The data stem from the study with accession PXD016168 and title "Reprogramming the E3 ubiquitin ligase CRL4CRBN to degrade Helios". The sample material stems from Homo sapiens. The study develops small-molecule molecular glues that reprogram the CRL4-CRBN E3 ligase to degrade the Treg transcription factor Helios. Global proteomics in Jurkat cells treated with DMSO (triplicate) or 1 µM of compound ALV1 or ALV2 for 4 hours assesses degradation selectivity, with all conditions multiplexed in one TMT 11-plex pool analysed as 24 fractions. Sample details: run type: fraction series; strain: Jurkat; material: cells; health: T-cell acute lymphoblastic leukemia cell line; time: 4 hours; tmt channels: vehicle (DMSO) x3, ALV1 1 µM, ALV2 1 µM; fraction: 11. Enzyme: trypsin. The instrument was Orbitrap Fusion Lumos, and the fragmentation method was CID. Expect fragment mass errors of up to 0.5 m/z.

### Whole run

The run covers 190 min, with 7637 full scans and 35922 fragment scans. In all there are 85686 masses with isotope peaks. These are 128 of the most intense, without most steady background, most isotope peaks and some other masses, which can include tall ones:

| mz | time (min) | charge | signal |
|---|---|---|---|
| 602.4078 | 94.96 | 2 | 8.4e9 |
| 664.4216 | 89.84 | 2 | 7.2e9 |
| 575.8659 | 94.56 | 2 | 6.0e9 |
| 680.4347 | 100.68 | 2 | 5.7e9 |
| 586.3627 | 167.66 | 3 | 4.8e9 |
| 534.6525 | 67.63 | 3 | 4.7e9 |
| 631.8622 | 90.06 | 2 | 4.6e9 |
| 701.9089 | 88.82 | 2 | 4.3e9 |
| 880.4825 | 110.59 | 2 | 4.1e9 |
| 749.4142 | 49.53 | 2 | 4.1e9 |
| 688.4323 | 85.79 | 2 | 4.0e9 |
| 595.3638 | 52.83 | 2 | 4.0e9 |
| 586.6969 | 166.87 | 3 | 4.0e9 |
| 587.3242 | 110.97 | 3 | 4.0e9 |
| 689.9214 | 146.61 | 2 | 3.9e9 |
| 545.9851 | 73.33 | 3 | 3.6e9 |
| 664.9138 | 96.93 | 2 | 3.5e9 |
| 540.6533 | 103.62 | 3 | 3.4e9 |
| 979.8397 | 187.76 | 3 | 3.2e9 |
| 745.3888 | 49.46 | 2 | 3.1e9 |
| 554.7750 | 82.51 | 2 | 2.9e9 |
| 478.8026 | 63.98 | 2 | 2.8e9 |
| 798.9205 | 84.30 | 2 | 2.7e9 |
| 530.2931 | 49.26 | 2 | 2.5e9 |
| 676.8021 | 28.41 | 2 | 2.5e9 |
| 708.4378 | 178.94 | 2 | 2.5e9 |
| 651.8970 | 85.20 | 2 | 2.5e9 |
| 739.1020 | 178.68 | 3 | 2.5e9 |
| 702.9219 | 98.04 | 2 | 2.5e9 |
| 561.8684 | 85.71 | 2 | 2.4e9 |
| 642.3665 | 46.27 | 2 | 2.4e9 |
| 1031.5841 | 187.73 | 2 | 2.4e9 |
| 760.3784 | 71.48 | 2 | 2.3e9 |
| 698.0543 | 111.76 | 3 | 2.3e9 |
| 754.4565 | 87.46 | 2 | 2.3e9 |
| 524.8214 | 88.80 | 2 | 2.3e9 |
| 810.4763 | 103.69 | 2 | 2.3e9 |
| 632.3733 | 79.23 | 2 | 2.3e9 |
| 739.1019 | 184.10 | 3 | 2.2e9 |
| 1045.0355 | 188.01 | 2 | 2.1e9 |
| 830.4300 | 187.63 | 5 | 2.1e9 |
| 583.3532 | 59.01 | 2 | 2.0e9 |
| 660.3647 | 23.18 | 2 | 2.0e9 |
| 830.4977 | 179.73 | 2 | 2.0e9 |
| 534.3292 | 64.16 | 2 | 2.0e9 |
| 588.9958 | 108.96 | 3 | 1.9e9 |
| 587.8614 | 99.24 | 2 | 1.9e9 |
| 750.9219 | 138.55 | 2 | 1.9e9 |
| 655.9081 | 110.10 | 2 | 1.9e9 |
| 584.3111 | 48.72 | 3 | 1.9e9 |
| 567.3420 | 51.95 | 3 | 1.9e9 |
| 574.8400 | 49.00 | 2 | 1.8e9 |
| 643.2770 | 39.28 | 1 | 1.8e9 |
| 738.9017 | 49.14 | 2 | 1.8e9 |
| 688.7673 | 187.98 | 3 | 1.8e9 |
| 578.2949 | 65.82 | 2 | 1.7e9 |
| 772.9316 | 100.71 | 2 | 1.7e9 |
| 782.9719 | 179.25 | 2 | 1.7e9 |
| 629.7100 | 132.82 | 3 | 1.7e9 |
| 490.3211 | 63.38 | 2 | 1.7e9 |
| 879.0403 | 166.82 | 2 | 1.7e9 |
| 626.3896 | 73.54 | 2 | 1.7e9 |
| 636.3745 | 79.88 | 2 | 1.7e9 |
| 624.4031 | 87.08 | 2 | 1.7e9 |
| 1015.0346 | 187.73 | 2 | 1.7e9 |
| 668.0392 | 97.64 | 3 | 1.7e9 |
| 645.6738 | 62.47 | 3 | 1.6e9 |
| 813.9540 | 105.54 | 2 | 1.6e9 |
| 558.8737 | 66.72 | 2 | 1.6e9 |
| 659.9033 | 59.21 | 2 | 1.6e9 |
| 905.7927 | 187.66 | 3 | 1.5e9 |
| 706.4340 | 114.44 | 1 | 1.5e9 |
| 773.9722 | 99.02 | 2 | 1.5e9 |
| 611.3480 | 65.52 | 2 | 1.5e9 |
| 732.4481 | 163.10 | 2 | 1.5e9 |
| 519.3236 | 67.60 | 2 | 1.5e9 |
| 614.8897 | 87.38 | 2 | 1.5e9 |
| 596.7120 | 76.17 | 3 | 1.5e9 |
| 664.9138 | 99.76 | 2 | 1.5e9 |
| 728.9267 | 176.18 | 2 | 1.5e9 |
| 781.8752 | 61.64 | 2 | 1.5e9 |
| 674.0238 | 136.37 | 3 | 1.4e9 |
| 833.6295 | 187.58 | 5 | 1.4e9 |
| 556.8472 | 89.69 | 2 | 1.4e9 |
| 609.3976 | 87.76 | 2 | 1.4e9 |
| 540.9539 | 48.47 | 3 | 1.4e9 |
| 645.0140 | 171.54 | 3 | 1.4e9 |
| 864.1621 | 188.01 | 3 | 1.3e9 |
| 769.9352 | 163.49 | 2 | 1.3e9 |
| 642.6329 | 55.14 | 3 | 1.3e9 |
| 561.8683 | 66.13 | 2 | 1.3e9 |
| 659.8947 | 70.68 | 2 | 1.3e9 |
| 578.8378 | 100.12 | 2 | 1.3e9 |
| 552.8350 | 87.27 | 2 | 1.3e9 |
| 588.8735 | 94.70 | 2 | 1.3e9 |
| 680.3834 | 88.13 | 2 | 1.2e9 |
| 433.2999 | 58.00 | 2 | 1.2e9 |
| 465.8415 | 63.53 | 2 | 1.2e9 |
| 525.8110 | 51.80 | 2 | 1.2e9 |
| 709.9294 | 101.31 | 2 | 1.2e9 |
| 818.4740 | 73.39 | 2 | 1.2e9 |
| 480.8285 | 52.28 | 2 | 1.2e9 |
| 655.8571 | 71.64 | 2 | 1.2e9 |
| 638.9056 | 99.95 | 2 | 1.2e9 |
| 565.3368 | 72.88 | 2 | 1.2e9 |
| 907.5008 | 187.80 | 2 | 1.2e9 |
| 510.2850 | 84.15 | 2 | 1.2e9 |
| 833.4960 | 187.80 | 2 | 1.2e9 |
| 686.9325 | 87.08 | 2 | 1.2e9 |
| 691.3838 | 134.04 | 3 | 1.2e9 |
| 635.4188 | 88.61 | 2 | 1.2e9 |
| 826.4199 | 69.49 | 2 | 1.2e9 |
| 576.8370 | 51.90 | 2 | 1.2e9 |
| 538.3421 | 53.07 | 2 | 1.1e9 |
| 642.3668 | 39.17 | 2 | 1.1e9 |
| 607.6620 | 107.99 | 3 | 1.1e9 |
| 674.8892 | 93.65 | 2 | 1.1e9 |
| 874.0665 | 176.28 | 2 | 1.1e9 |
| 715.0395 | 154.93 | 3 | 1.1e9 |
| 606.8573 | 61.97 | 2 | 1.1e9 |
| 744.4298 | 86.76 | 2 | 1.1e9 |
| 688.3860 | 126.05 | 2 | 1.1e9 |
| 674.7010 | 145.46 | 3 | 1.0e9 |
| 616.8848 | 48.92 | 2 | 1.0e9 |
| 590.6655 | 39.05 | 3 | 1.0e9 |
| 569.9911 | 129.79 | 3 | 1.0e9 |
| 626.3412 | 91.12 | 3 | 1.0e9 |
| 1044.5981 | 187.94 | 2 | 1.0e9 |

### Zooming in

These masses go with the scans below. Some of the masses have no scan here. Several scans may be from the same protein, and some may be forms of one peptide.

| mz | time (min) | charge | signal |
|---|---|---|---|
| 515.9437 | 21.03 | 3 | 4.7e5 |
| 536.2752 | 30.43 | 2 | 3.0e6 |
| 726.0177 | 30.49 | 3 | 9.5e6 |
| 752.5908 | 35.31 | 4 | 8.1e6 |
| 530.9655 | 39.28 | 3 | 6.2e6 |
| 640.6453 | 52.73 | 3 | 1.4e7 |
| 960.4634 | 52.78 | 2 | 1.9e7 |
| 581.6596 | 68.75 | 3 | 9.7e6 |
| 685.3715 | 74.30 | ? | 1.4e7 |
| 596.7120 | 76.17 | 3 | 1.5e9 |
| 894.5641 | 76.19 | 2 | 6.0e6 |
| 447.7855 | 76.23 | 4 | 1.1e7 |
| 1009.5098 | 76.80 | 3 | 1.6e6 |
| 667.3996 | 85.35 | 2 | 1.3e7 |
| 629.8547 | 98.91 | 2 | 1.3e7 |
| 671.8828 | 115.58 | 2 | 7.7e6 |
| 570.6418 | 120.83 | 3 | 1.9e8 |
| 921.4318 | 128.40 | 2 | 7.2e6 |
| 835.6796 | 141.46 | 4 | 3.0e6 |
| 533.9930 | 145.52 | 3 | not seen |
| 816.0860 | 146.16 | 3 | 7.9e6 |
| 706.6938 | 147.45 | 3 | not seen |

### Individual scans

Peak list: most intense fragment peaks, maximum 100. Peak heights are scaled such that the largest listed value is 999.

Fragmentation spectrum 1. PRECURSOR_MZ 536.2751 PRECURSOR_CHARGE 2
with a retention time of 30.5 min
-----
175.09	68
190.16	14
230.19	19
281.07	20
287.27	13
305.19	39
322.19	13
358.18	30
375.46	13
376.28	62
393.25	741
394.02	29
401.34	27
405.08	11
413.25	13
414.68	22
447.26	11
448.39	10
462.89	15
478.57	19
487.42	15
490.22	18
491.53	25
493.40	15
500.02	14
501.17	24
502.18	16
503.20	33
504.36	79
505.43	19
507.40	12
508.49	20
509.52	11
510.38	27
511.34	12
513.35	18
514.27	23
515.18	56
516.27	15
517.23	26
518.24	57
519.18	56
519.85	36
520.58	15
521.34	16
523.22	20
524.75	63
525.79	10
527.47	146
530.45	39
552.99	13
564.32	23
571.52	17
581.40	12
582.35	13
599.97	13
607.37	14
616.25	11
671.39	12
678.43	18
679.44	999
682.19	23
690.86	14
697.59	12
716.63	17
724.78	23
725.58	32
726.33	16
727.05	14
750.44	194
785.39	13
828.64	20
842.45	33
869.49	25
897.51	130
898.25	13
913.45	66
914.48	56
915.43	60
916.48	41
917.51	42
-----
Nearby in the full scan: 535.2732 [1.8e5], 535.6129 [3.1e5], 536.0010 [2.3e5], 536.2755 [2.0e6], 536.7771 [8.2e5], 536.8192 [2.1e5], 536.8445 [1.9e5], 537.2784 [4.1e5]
Peptide call: [TMT6plex]-GNYDAFR
Conf.: secure
From: Serrate RNA effector molecule homolog (SRRT, Q9BXP5)
Peak identities:
175.09	y1
393.25	y3
401.34	b2
564.32	b3
679.44	b4
750.44	b5
897.51	b6
305.19	y2-NH3
376.28	y3-NH3
869.49	a6
527.47	precursor-H2O++

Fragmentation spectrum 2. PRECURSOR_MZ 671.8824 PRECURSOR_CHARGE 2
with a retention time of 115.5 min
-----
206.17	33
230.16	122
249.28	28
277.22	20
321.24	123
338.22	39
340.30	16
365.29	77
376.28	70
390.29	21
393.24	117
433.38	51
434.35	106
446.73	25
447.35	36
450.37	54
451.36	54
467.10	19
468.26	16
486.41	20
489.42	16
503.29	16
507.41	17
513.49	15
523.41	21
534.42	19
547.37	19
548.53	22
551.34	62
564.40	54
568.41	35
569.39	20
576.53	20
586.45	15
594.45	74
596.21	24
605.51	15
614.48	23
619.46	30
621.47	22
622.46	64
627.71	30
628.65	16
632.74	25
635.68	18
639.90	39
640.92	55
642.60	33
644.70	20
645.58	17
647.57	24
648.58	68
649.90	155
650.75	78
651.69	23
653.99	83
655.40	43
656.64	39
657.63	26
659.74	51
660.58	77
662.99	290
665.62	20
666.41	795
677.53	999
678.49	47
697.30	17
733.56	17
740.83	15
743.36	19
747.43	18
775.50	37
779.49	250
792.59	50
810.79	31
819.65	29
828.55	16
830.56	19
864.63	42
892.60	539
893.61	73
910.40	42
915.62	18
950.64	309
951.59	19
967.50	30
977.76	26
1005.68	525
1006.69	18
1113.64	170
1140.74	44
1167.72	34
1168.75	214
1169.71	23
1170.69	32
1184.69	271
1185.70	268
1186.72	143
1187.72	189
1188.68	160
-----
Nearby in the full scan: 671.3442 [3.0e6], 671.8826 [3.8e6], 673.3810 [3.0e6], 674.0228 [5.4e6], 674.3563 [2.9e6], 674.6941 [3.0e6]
Peptide call: [TMT6plex]-YGTDLLLYR
Conf.: secure
From: tRNA-splicing endonuclease subunit Sen2 (TSEN2, Q8NCE0)
Peak identities:
338.22	y2
451.36	y3
564.40	y4
677.53	y5
792.59	y6
447.35	y7++
950.64	y8
393.24	b1
450.37	b2
551.34	b3
666.41	b4
779.49	b5
892.60	b6
1005.68	b7
1168.75	b8
321.24	y2-NH3
434.35	y3-NH3
660.58	y5-NH3
775.50	y6-NH3
365.29	a1
523.41	a3
864.63	a6
1140.74	a8
662.99	precursor-H2O++
678.49	y5 isotope
951.59	y8 isotope
1006.69	b7 isotope
1169.71	b8 isotope

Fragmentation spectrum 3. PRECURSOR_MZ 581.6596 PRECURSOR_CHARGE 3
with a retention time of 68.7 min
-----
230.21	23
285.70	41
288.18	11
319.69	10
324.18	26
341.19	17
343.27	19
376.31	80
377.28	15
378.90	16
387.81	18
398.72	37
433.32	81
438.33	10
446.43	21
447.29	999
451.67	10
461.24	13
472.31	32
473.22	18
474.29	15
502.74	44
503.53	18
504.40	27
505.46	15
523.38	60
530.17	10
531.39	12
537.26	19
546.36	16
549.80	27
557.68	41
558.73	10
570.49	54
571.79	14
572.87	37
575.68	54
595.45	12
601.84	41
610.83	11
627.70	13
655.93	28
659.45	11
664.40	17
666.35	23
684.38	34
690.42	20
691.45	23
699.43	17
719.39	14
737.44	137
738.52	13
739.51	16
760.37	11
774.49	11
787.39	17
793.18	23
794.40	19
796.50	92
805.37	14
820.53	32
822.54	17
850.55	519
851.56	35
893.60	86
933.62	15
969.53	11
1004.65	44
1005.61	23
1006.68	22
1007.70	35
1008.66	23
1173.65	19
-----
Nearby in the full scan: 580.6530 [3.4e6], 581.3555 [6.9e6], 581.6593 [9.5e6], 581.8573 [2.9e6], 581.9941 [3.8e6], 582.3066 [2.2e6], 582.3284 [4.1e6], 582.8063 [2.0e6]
Peptide call: [TMT6plex]-SWYAIPPEHGK[TMT6plex]
Conf.: secure
From: Lysine-specific demethylase 4B (KDM4B, O94953) (or a close relative)
Peak identities:
376.31	y1
433.32	y2
570.49	y3
285.70	y3++
796.50	y5
398.72	y5++
893.60	y6
447.29	y6++
666.35	b3
737.44	b4
850.55	b5
655.93	b9++
684.38	b10++
377.28	y1 isotope
738.52	b4 isotope
851.56	b5 isotope

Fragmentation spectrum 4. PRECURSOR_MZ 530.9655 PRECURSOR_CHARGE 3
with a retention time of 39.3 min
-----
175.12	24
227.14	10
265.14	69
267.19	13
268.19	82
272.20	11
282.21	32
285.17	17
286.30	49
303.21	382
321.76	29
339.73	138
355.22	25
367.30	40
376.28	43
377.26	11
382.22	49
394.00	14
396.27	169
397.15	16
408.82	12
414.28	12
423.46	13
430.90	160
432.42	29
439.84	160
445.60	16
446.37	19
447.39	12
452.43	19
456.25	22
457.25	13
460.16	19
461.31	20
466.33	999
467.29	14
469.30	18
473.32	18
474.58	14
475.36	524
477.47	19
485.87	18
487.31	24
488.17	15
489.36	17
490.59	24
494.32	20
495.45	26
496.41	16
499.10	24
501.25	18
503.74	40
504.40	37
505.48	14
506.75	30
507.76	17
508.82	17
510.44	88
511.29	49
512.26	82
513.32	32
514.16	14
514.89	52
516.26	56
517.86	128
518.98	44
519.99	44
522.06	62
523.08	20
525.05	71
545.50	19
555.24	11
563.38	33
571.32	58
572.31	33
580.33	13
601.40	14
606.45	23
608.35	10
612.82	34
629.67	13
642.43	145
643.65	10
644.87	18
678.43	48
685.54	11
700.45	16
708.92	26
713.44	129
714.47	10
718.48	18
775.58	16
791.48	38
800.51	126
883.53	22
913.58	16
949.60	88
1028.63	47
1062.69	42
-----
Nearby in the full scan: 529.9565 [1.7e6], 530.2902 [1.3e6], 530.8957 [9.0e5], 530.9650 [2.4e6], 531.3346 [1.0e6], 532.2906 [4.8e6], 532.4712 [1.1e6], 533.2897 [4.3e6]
Peptide call: [TMT6plex]-HPVDISAIPEQR
Conf.: secure
From: Lysine-specific demethylase 4B (KDM4B, O94953)
Peak identities:
175.12	y1
303.21	y2
432.42	y3
642.43	y5
321.76	y5++
713.44	y6
800.51	y7
1028.63	y9
514.89	y9++
612.82	y11++
367.30	b1
563.38	b3
282.21	b3++
678.43	b4
339.73	b4++
791.48	b5
396.27	b5++
439.84	b6++
949.60	b7
475.36	b7++
1062.69	b8
708.92	b11++
512.26	y4-NH3
430.90	b6-H2O++
466.33	b7-H2O++
513.32	y4-NH3 isotope
714.47	y6 isotope

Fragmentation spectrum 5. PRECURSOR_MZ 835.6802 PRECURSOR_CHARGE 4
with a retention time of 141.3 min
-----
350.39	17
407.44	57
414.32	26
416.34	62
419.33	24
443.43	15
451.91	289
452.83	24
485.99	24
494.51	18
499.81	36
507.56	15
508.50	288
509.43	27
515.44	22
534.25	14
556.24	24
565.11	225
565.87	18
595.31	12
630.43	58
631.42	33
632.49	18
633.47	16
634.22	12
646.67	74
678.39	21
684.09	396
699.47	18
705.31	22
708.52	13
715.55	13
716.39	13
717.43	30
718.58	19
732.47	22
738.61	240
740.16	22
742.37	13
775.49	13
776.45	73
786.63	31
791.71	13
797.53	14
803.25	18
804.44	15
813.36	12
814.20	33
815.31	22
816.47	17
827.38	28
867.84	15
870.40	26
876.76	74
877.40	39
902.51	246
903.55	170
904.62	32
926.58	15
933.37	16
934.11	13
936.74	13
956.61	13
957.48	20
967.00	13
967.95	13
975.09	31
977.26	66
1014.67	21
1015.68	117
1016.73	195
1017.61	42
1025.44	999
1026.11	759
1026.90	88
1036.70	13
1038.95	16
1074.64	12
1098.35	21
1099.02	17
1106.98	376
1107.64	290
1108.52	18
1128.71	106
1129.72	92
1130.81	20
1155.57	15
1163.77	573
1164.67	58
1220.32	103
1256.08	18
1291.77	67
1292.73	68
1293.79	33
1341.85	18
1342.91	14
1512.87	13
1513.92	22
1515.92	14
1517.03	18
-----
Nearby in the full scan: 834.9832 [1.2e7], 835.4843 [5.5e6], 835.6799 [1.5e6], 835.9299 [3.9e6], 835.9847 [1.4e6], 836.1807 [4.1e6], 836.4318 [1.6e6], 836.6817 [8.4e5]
Peptide call: [TMT6plex]-ALTDSNAILYPSLASNASNHNSHVVDMLR
Conf.: secure
From: Host cell factor 2 (HCFC2, Q9Y5Z7)
Peak identities:
419.33	y3
732.47	y6
876.76	y16++
1025.44	y19++
684.09	y19+++
1106.98	y20++
414.32	b2
515.44	b3
630.43	b4
717.43	b5
902.51	b7
451.91	b7++
1015.68	b8
508.50	b8++
1128.71	b9
565.11	b9++
1291.77	b10
903.55	b7 isotope
1129.72	b9 isotope
1292.73	b10 isotope

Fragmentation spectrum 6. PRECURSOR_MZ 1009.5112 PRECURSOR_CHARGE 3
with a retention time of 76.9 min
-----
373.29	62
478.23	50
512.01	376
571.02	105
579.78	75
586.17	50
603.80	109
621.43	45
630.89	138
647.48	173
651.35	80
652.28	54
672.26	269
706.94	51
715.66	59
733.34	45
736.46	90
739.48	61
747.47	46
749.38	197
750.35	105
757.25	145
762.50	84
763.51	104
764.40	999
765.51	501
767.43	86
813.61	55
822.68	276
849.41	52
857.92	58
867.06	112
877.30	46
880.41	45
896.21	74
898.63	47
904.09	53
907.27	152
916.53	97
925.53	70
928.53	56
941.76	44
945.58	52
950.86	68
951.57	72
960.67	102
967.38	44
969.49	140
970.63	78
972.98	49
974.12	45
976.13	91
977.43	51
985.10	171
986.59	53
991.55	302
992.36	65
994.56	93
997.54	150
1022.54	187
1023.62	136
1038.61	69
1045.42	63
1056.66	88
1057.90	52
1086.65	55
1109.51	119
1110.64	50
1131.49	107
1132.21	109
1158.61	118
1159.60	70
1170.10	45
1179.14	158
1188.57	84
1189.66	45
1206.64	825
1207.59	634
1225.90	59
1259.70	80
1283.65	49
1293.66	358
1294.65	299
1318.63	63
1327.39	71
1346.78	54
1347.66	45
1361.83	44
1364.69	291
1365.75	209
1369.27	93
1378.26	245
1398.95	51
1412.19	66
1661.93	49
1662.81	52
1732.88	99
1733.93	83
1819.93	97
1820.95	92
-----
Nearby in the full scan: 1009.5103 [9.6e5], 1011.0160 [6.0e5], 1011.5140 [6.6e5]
Peptide call: [TMT6plex]-SSC[Carbamidomethyl]SLPPSLTTSTLASPSPPSSGHSTPR as its M+1 isotope
Conf.: secure
From: Liprin-alpha-3 (PPFIA3, O75145)
Peak identities:
373.29	y3
925.53	y9
1022.54	y10
512.01	y10++
1109.51	y11
1206.64	y12
603.80	y12++
1293.66	y13
647.48	y13++
1364.69	y14
739.48	y15++
1131.49	y23++
651.35	b4
764.40	b5
1045.42	b8
1158.61	b9
1259.70	b10
1661.93	b14
1732.88	b15
867.06	b15++
1819.93	b16
1283.65	b24++
1327.39	b25++
1179.14	y24-H2O++
822.68	b14-H2O++
736.46	a5
1188.57	y12-H2O or y24++
765.51	b5 isotope
1023.62	y10 isotope
1110.64	y11 isotope
1159.60	b9 isotope
1207.59	y12 isotope
1294.65	y13 isotope
1365.75	y14 isotope
1662.81	b14 isotope
1733.93	b15 isotope
1820.95	b16 isotope

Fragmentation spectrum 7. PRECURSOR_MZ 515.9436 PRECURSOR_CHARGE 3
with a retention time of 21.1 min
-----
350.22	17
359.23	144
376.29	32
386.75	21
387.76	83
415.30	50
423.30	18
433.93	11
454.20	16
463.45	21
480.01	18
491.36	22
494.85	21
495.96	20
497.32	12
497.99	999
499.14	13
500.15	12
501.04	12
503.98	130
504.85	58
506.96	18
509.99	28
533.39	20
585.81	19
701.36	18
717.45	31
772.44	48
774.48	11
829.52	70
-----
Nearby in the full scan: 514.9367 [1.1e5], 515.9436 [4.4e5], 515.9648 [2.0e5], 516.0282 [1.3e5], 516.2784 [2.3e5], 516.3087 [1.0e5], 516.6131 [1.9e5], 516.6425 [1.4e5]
Peptide call: [TMT6plex]-ESPSAAGPEDK[TMT6plex]
Conf.: secure
From: MAP7 domain-containing protein 1 (MAP7D1, Q3KQU3)
Peak identities:
376.29	y1
491.36	y2
717.45	y4
774.48	y5
387.76	y5++
701.36	b5
772.44	b6
386.75	b6++
829.52	b7
509.99	precursor-H2O+++

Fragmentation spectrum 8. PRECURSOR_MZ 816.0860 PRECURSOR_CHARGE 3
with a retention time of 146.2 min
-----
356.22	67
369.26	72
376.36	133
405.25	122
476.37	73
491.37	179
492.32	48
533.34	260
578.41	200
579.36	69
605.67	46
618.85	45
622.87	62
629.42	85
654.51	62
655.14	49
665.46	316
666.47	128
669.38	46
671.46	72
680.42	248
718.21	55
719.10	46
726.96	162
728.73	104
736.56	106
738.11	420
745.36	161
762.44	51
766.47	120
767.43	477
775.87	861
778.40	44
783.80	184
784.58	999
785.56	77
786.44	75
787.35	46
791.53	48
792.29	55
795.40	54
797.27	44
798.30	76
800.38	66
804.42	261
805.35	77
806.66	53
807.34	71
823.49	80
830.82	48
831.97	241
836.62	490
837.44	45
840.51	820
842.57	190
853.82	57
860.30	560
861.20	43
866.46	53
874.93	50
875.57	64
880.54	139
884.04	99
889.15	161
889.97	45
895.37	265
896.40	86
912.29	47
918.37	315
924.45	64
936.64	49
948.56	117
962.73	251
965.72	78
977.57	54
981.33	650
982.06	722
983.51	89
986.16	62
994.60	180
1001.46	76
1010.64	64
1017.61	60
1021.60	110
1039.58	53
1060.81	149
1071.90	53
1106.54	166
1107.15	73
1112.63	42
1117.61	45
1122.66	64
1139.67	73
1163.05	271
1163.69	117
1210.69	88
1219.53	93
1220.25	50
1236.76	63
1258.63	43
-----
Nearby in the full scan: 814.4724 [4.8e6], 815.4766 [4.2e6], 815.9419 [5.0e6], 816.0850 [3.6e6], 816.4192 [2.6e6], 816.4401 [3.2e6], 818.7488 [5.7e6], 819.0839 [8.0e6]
Peptide call: [TMT6plex]-INVDIPEEANQNLSFGATER
Conf.: secure
From: Leucine-rich repeat-containing protein 40 (LRRC40, Q9H9A6)
Peak identities:
405.25	y3
476.37	y4
533.34	y5
680.42	y6
767.43	y7
880.54	y8
994.60	y9
1236.76	y11
618.85	y11++
831.97	y15++
671.46	b4
784.58	b5
1010.64	b7
1139.67	b8
1210.69	b9
726.96	b11++
840.51	b13++
884.04	b14++
1021.60	b17++
766.47	b5-H2O
948.56	b15-H2O++
783.80	y14++ or b12++
785.56	b5 isotope

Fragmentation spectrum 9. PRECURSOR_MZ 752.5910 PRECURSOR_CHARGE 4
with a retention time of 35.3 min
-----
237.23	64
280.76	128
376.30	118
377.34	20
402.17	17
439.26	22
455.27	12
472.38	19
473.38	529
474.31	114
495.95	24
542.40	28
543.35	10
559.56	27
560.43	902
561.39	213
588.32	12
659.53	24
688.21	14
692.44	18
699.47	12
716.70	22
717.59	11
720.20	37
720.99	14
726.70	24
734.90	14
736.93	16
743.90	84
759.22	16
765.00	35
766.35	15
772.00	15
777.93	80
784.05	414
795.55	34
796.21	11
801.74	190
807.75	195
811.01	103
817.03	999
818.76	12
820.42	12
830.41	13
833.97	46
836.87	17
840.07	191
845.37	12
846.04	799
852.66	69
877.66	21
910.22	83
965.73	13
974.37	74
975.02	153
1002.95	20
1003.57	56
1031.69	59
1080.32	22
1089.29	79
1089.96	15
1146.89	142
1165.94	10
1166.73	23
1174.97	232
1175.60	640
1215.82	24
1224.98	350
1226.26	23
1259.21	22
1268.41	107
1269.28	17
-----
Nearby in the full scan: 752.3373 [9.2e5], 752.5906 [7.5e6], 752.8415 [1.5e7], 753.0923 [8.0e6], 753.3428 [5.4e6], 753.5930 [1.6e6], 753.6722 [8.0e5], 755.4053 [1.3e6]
Peptide call: [TMT6plex]-NAYNQGLEC[Carbamidomethyl]DHGDDEGGDDGVSPK[TMT6plex]
Conf.: secure
From: Inositol 1,4,5-trisphosphate-gated calcium channel ITPR2 (ITPR2, Q14571)
Peak identities:
376.30	y1
473.38	y2
237.23	y2++
560.43	y3
280.76	y3++
659.53	y4
1003.57	y8
807.75	y14++
811.01	y21+++
877.66	b6
852.66	b13++
910.22	b14++
974.37	b15++
1002.95	b16++
1031.69	b17++
1089.29	b18++
1146.89	b19++
1174.97	b20++
1224.98	b21++
1268.41	b22++
542.40	y3-H2O
1259.21	b22-H2O++
377.34	y1 isotope
474.31	y2 isotope
543.35	y3-H2O isotope
561.39	y3 isotope

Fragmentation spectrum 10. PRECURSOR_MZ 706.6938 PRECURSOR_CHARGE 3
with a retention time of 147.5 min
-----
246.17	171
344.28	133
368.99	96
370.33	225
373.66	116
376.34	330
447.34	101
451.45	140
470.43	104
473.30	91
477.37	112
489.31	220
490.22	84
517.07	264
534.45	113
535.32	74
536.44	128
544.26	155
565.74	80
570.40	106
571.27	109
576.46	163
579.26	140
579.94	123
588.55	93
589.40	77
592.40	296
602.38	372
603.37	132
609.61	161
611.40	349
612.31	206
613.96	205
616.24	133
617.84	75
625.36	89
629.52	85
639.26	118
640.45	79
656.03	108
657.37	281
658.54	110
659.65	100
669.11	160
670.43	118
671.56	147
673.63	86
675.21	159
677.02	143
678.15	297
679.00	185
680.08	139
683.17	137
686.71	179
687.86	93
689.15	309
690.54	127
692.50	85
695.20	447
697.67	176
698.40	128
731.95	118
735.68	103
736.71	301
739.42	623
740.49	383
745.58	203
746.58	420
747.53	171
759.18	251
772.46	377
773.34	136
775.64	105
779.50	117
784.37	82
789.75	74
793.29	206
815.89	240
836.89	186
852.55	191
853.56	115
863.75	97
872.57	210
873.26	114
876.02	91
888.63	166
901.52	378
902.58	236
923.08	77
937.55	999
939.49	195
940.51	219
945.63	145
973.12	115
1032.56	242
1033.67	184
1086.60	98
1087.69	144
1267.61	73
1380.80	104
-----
Peptide call: [TMT6plex]-NPESPFMFSLHLNEAR
Conf.: secure
From: Kinetochore protein Spc25 (SPC25, Q9HBM1)
Peak identities:
246.17	y2
489.31	y4
602.38	y5
739.42	y6
852.55	y7
939.49	y8
470.43	y8++
1086.60	y9
609.61	y10++
683.17	y11++
344.28	b1
570.40	b3
657.37	b4
901.52	b6
1032.56	b7
690.54	b10++
759.18	b11++
872.57	b13++
490.22	y4 isotope
603.37	y5 isotope
658.54	b4 isotope
740.49	y6 isotope
853.56	y7 isotope
902.58	b6 isotope
1033.67	b7 isotope

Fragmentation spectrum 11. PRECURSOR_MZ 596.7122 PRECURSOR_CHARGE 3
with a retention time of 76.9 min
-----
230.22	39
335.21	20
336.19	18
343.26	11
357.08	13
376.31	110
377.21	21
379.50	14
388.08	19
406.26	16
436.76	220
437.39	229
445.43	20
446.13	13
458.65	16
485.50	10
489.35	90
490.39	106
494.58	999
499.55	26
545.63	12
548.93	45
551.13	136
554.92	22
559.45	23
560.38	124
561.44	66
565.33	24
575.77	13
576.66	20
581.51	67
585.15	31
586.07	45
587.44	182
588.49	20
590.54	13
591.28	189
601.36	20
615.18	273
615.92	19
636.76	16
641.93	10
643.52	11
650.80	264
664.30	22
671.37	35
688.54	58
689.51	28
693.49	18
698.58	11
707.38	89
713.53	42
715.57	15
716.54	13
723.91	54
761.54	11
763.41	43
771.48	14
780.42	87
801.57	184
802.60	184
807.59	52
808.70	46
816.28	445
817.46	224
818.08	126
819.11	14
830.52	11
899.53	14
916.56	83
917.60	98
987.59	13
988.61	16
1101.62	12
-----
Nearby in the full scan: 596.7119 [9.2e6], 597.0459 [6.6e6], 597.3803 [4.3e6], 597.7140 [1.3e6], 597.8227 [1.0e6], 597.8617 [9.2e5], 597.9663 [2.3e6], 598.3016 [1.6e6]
Peptide call: [TMT6plex]-LK[TMT6plex]GDDLQAIK[TMT6plex]
Conf.: secure
From: Heterogeneous nuclear ribonucleoproteins C1/C2 (HNRNPC, P07910) (or a close relative)
Peak identities:
376.31	y1
489.35	y2
560.38	y3
688.54	y4
801.57	y5
916.56	y6
723.91	y9++
436.76	b4++
987.59	b5
494.58	b5++
551.13	b6++
615.18	b7++
650.80	b8++
707.38	b9++
671.37	y4-NH3
377.21	y1 isotope
689.51	y4 isotope

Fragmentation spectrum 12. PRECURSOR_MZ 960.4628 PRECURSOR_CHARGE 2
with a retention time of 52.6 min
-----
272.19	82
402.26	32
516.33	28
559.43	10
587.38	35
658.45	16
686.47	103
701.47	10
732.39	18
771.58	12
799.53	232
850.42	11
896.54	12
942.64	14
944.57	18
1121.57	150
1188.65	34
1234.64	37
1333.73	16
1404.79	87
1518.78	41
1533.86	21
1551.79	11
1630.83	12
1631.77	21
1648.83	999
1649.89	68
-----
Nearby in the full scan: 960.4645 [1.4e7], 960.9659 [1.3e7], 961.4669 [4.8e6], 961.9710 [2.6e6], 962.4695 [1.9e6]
Peptide call: [TMT6plex]-GDNAVIPYETDEDPR
Conf.: secure
From: Rho GTPase-activating protein 35 (ARHGAP35, Q9NRY4)
Peak identities:
272.19	y2
732.39	y6
1121.57	y9
1234.64	y10
1333.73	y11
1518.78	y13
402.26	b2
587.38	b4
686.47	b5
799.53	b6
896.54	b7
1188.65	b9
1533.86	b12
1648.83	b13
1630.83	b13-H2O
1631.77	b13-NH3
559.43	a4
658.45	a5
771.58	a6
1404.79	y12 or b11
1649.89	b13 isotope

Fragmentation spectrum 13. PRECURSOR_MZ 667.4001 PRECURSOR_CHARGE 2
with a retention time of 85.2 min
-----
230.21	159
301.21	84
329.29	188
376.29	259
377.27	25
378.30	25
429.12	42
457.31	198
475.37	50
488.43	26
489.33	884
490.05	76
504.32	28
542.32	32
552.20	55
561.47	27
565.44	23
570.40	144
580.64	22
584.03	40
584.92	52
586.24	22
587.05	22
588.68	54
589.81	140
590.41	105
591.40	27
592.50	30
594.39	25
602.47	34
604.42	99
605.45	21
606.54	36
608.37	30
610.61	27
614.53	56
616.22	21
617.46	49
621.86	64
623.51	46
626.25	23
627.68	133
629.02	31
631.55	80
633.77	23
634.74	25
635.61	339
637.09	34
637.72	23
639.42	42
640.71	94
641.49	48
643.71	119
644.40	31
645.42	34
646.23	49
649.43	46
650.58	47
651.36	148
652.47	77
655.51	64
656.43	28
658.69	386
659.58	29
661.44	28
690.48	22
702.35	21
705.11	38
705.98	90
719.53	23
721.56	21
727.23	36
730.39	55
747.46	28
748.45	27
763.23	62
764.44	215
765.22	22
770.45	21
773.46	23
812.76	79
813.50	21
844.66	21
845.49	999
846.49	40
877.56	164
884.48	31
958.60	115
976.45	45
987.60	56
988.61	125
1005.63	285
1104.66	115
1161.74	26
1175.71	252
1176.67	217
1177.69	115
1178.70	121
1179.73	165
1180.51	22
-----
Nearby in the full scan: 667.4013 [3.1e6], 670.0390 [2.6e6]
Peptide call: [TMT6plex]-VQLC[Carbamidomethyl]DLK[TMT6plex]
Conf.: secure
From: DNA excision repair protein ERCC-8 (ERCC8, Q13216)
Peak identities:
376.29	y1
489.33	y2
604.42	y3
764.44	y4
877.56	y5
1005.63	y6
329.29	b1
457.31	b2
570.40	b3
730.39	b4
845.49	b5
958.60	b6
747.46	y4-NH3
987.60	y6-H2O
988.61	y6-NH3
301.21	a1
542.32	a3
658.69	precursor-H2O++
377.27	y1 isotope
605.45	y3 isotope
846.49	b5 isotope

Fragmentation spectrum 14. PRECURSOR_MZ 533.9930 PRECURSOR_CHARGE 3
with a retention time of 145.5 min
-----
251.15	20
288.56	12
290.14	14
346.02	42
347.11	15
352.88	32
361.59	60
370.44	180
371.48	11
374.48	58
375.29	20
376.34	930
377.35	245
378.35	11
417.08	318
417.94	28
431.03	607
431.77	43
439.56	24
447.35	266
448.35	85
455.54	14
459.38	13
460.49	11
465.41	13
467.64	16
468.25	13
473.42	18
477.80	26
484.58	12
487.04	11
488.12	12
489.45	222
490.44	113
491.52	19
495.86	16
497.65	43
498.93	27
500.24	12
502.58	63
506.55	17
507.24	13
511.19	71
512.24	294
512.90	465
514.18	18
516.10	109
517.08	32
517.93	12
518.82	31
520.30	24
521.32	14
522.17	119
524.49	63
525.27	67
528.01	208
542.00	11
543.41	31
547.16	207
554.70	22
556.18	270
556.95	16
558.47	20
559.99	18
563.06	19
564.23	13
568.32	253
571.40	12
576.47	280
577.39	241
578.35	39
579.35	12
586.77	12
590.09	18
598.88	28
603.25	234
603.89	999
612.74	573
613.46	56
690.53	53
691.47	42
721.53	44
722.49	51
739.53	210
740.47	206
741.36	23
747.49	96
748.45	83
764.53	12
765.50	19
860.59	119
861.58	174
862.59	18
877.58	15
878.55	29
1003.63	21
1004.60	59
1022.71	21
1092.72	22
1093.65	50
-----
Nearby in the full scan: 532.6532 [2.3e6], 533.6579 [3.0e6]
Peptide call: [TMT6plex]-VTIM[Oxidation]GIYSIK[TMT6plex] as its M+1 isotope
Conf.: probable
From: DNA replication licensing factor MCM5 (MCM5, P33992)
Peak identities:
376.34	y1
489.45	y2
576.47	y3
739.53	y4
370.44	y4++
543.41	b3
690.53	b4
747.49	b5
860.59	b6
431.03	b6++
512.24	b7++
556.18	b8++
612.74	b9++
558.47	y3-H2O
721.53	y4-H2O
722.49	y4-NH3
547.16	b8-H2O++
528.01	precursor-H2O+++
377.35	y1 isotope

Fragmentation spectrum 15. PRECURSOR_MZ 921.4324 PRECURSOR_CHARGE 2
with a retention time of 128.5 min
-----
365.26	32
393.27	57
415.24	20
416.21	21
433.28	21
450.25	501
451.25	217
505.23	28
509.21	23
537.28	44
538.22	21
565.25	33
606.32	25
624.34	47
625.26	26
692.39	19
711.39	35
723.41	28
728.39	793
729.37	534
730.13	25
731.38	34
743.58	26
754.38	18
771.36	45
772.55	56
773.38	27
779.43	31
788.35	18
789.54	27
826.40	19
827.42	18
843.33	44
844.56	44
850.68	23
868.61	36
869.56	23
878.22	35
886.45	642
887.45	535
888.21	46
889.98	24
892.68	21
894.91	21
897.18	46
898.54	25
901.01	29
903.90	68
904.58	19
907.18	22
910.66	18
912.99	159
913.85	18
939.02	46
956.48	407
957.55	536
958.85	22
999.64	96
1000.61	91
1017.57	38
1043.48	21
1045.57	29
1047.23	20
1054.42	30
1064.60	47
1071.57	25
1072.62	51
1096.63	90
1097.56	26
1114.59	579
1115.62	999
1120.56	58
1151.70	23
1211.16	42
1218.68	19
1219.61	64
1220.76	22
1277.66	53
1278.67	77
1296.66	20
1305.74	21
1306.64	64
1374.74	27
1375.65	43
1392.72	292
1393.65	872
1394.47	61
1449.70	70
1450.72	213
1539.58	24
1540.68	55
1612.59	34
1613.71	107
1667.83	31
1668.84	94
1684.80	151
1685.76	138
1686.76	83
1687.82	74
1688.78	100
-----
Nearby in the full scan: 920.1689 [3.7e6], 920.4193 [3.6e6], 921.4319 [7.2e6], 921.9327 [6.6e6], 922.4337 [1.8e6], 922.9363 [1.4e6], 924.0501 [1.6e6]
Peptide call: [TMT6plex]-YGSSFDLDYDFQR
Conf.: secure
From: a variant or close relative of Heterogeneous nuclear ribonucleoproteins C1/C2 (HNRNPC, P07910)
Peak identities:
450.25	y3
565.25	y4
728.39	y5
843.33	y6
956.48	y7
1071.57	y8
1305.74	y10
1449.70	y12
393.27	b1
537.28	b3
624.34	b4
771.36	b5
886.45	b6
999.64	b7
1114.59	b8
1277.66	b9
1667.83	b12
711.39	y5-NH3
826.40	y6-NH3
1054.42	y8-NH3
606.32	b4-H2O
1096.63	b8-H2O
365.26	a1
1392.72	y11 or b10
538.22	b3 isotope
625.26	b4 isotope
1097.56	b8-H2O isotope

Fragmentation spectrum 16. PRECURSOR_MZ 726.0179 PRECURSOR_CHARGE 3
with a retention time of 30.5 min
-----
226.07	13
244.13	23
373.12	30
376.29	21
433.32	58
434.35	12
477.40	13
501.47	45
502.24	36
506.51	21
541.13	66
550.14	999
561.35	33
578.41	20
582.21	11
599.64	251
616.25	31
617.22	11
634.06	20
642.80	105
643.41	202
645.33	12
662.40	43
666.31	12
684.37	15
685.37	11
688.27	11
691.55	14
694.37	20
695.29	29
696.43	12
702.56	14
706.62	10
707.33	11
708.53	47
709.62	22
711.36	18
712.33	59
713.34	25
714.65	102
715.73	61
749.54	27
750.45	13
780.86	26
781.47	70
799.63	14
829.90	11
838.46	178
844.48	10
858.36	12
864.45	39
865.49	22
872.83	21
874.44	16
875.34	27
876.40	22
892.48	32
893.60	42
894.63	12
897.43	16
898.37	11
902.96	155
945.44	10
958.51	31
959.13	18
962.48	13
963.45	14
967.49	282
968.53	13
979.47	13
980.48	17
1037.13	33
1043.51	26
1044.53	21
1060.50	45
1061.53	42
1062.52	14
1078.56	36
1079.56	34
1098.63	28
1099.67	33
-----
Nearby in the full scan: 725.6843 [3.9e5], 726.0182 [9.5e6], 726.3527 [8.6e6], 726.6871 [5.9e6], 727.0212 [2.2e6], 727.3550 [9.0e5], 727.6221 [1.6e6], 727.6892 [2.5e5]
Peptide call: NEEENIYSVPHDSTQGK[TMT6plex]
Conf.: secure
From: Rho GTPase-activating protein 35 (ARHGAP35, Q9NRY4)
Peak identities:
376.29	y1
433.32	y2
561.35	y3
662.40	y4
749.54	y5
864.45	y6
1098.63	y8
550.14	y8++
599.64	y9++
642.80	y10++
780.86	y12++
902.96	y14++
244.13	b2
373.12	b3
616.25	b5
892.48	b7
1078.56	b9
714.65	b12++
712.33	b6-NH3
875.34	b7-NH3
1060.50	b9-H2O
434.35	y2 isotope
617.22	b5 isotope
713.34	b6-NH3 isotope
750.45	y5 isotope
865.49	y6 isotope

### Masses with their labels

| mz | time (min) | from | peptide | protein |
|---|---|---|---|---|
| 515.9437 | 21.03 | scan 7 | [TMT6plex]-ESPSAAGPEDK[TMT6plex] | MAP7D1 |
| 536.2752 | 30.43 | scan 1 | [TMT6plex]-GNYDAFR | SRRT |
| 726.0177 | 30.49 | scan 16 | NEEENIYSVPHDSTQGK[TMT6plex] | ARHGAP35 |
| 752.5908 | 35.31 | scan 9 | [TMT6plex]-NAYNQGLEC[Carbamidomethyl]DHGDDEGGDDGVSPK[TMT6plex] | ITPR2 |
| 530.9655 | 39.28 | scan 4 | [TMT6plex]-HPVDISAIPEQR | KDM4B |
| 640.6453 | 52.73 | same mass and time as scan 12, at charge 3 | [TMT6plex]-GDNAVIPYETDEDPR | ARHGAP35 |
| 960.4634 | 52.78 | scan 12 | [TMT6plex]-GDNAVIPYETDEDPR | ARHGAP35 |
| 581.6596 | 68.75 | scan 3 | [TMT6plex]-SWYAIPPEHGK[TMT6plex] | KDM4B (or a close relative) |
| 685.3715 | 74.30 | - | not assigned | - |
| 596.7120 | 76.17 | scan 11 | [TMT6plex]-LK[TMT6plex]GDDLQAIK[TMT6plex] | HNRNPC (or a close relative) |
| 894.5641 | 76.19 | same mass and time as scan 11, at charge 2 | [TMT6plex]-LK[TMT6plex]GDDLQAIK[TMT6plex] | HNRNPC (or a close relative) |
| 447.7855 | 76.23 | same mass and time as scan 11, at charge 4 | [TMT6plex]-LK[TMT6plex]GDDLQAIK[TMT6plex] | HNRNPC (or a close relative) |
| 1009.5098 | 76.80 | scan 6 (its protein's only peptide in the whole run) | [TMT6plex]-SSC[Carbamidomethyl]SLPPSLTTSTLASPSPPSSGHSTPR as its M+1 isotope | PPFIA3 (rests on one peptide) |
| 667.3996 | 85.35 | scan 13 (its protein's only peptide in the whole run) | [TMT6plex]-VQLC[Carbamidomethyl]DLK[TMT6plex] | ERCC8 (rests on one peptide) |
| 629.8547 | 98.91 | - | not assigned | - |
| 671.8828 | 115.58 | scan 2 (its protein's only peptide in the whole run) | [TMT6plex]-YGTDLLLYR | TSEN2 (rests on one peptide) |
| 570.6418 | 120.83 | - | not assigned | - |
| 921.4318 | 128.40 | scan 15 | [TMT6plex]-YGSSFDLDYDFQR | a variant or close relative of HNRNPC |
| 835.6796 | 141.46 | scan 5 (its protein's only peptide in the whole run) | [TMT6plex]-ALTDSNAILYPSLASNASNHNSHVVDMLR | HCFC2 (rests on one peptide) |
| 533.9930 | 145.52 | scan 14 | [TMT6plex]-VTIM[Oxidation]GIYSIK[TMT6plex] as its M+1 isotope | MCM5 |
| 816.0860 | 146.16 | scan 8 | [TMT6plex]-INVDIPEEANQNLSFGATER | LRRC40 |
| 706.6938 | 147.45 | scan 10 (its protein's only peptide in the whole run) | [TMT6plex]-NPESPFMFSLHLNEAR | SPC25 (rests on one peptide) |

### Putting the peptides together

- Scans 3 and 4: 2 peptides of Lysine-specific demethylase 4B (KDM4B, O94953). These scans cover residues 208-218 and 836-847 of its 1096 residues. 1 of the peptides could also come from a close relative.
- Scans 11 and 15: 2 peptides of Heterogeneous nuclear ribonucleoproteins C1/C2 (HNRNPC, P07910) or of its close relatives.
- Scans 12 and 16: 2 peptides of Rho GTPase-activating protein 35 (ARHGAP35, Q9NRY4). These scans cover residues 1099-1115 and 1200-1214 of its 1499 residues.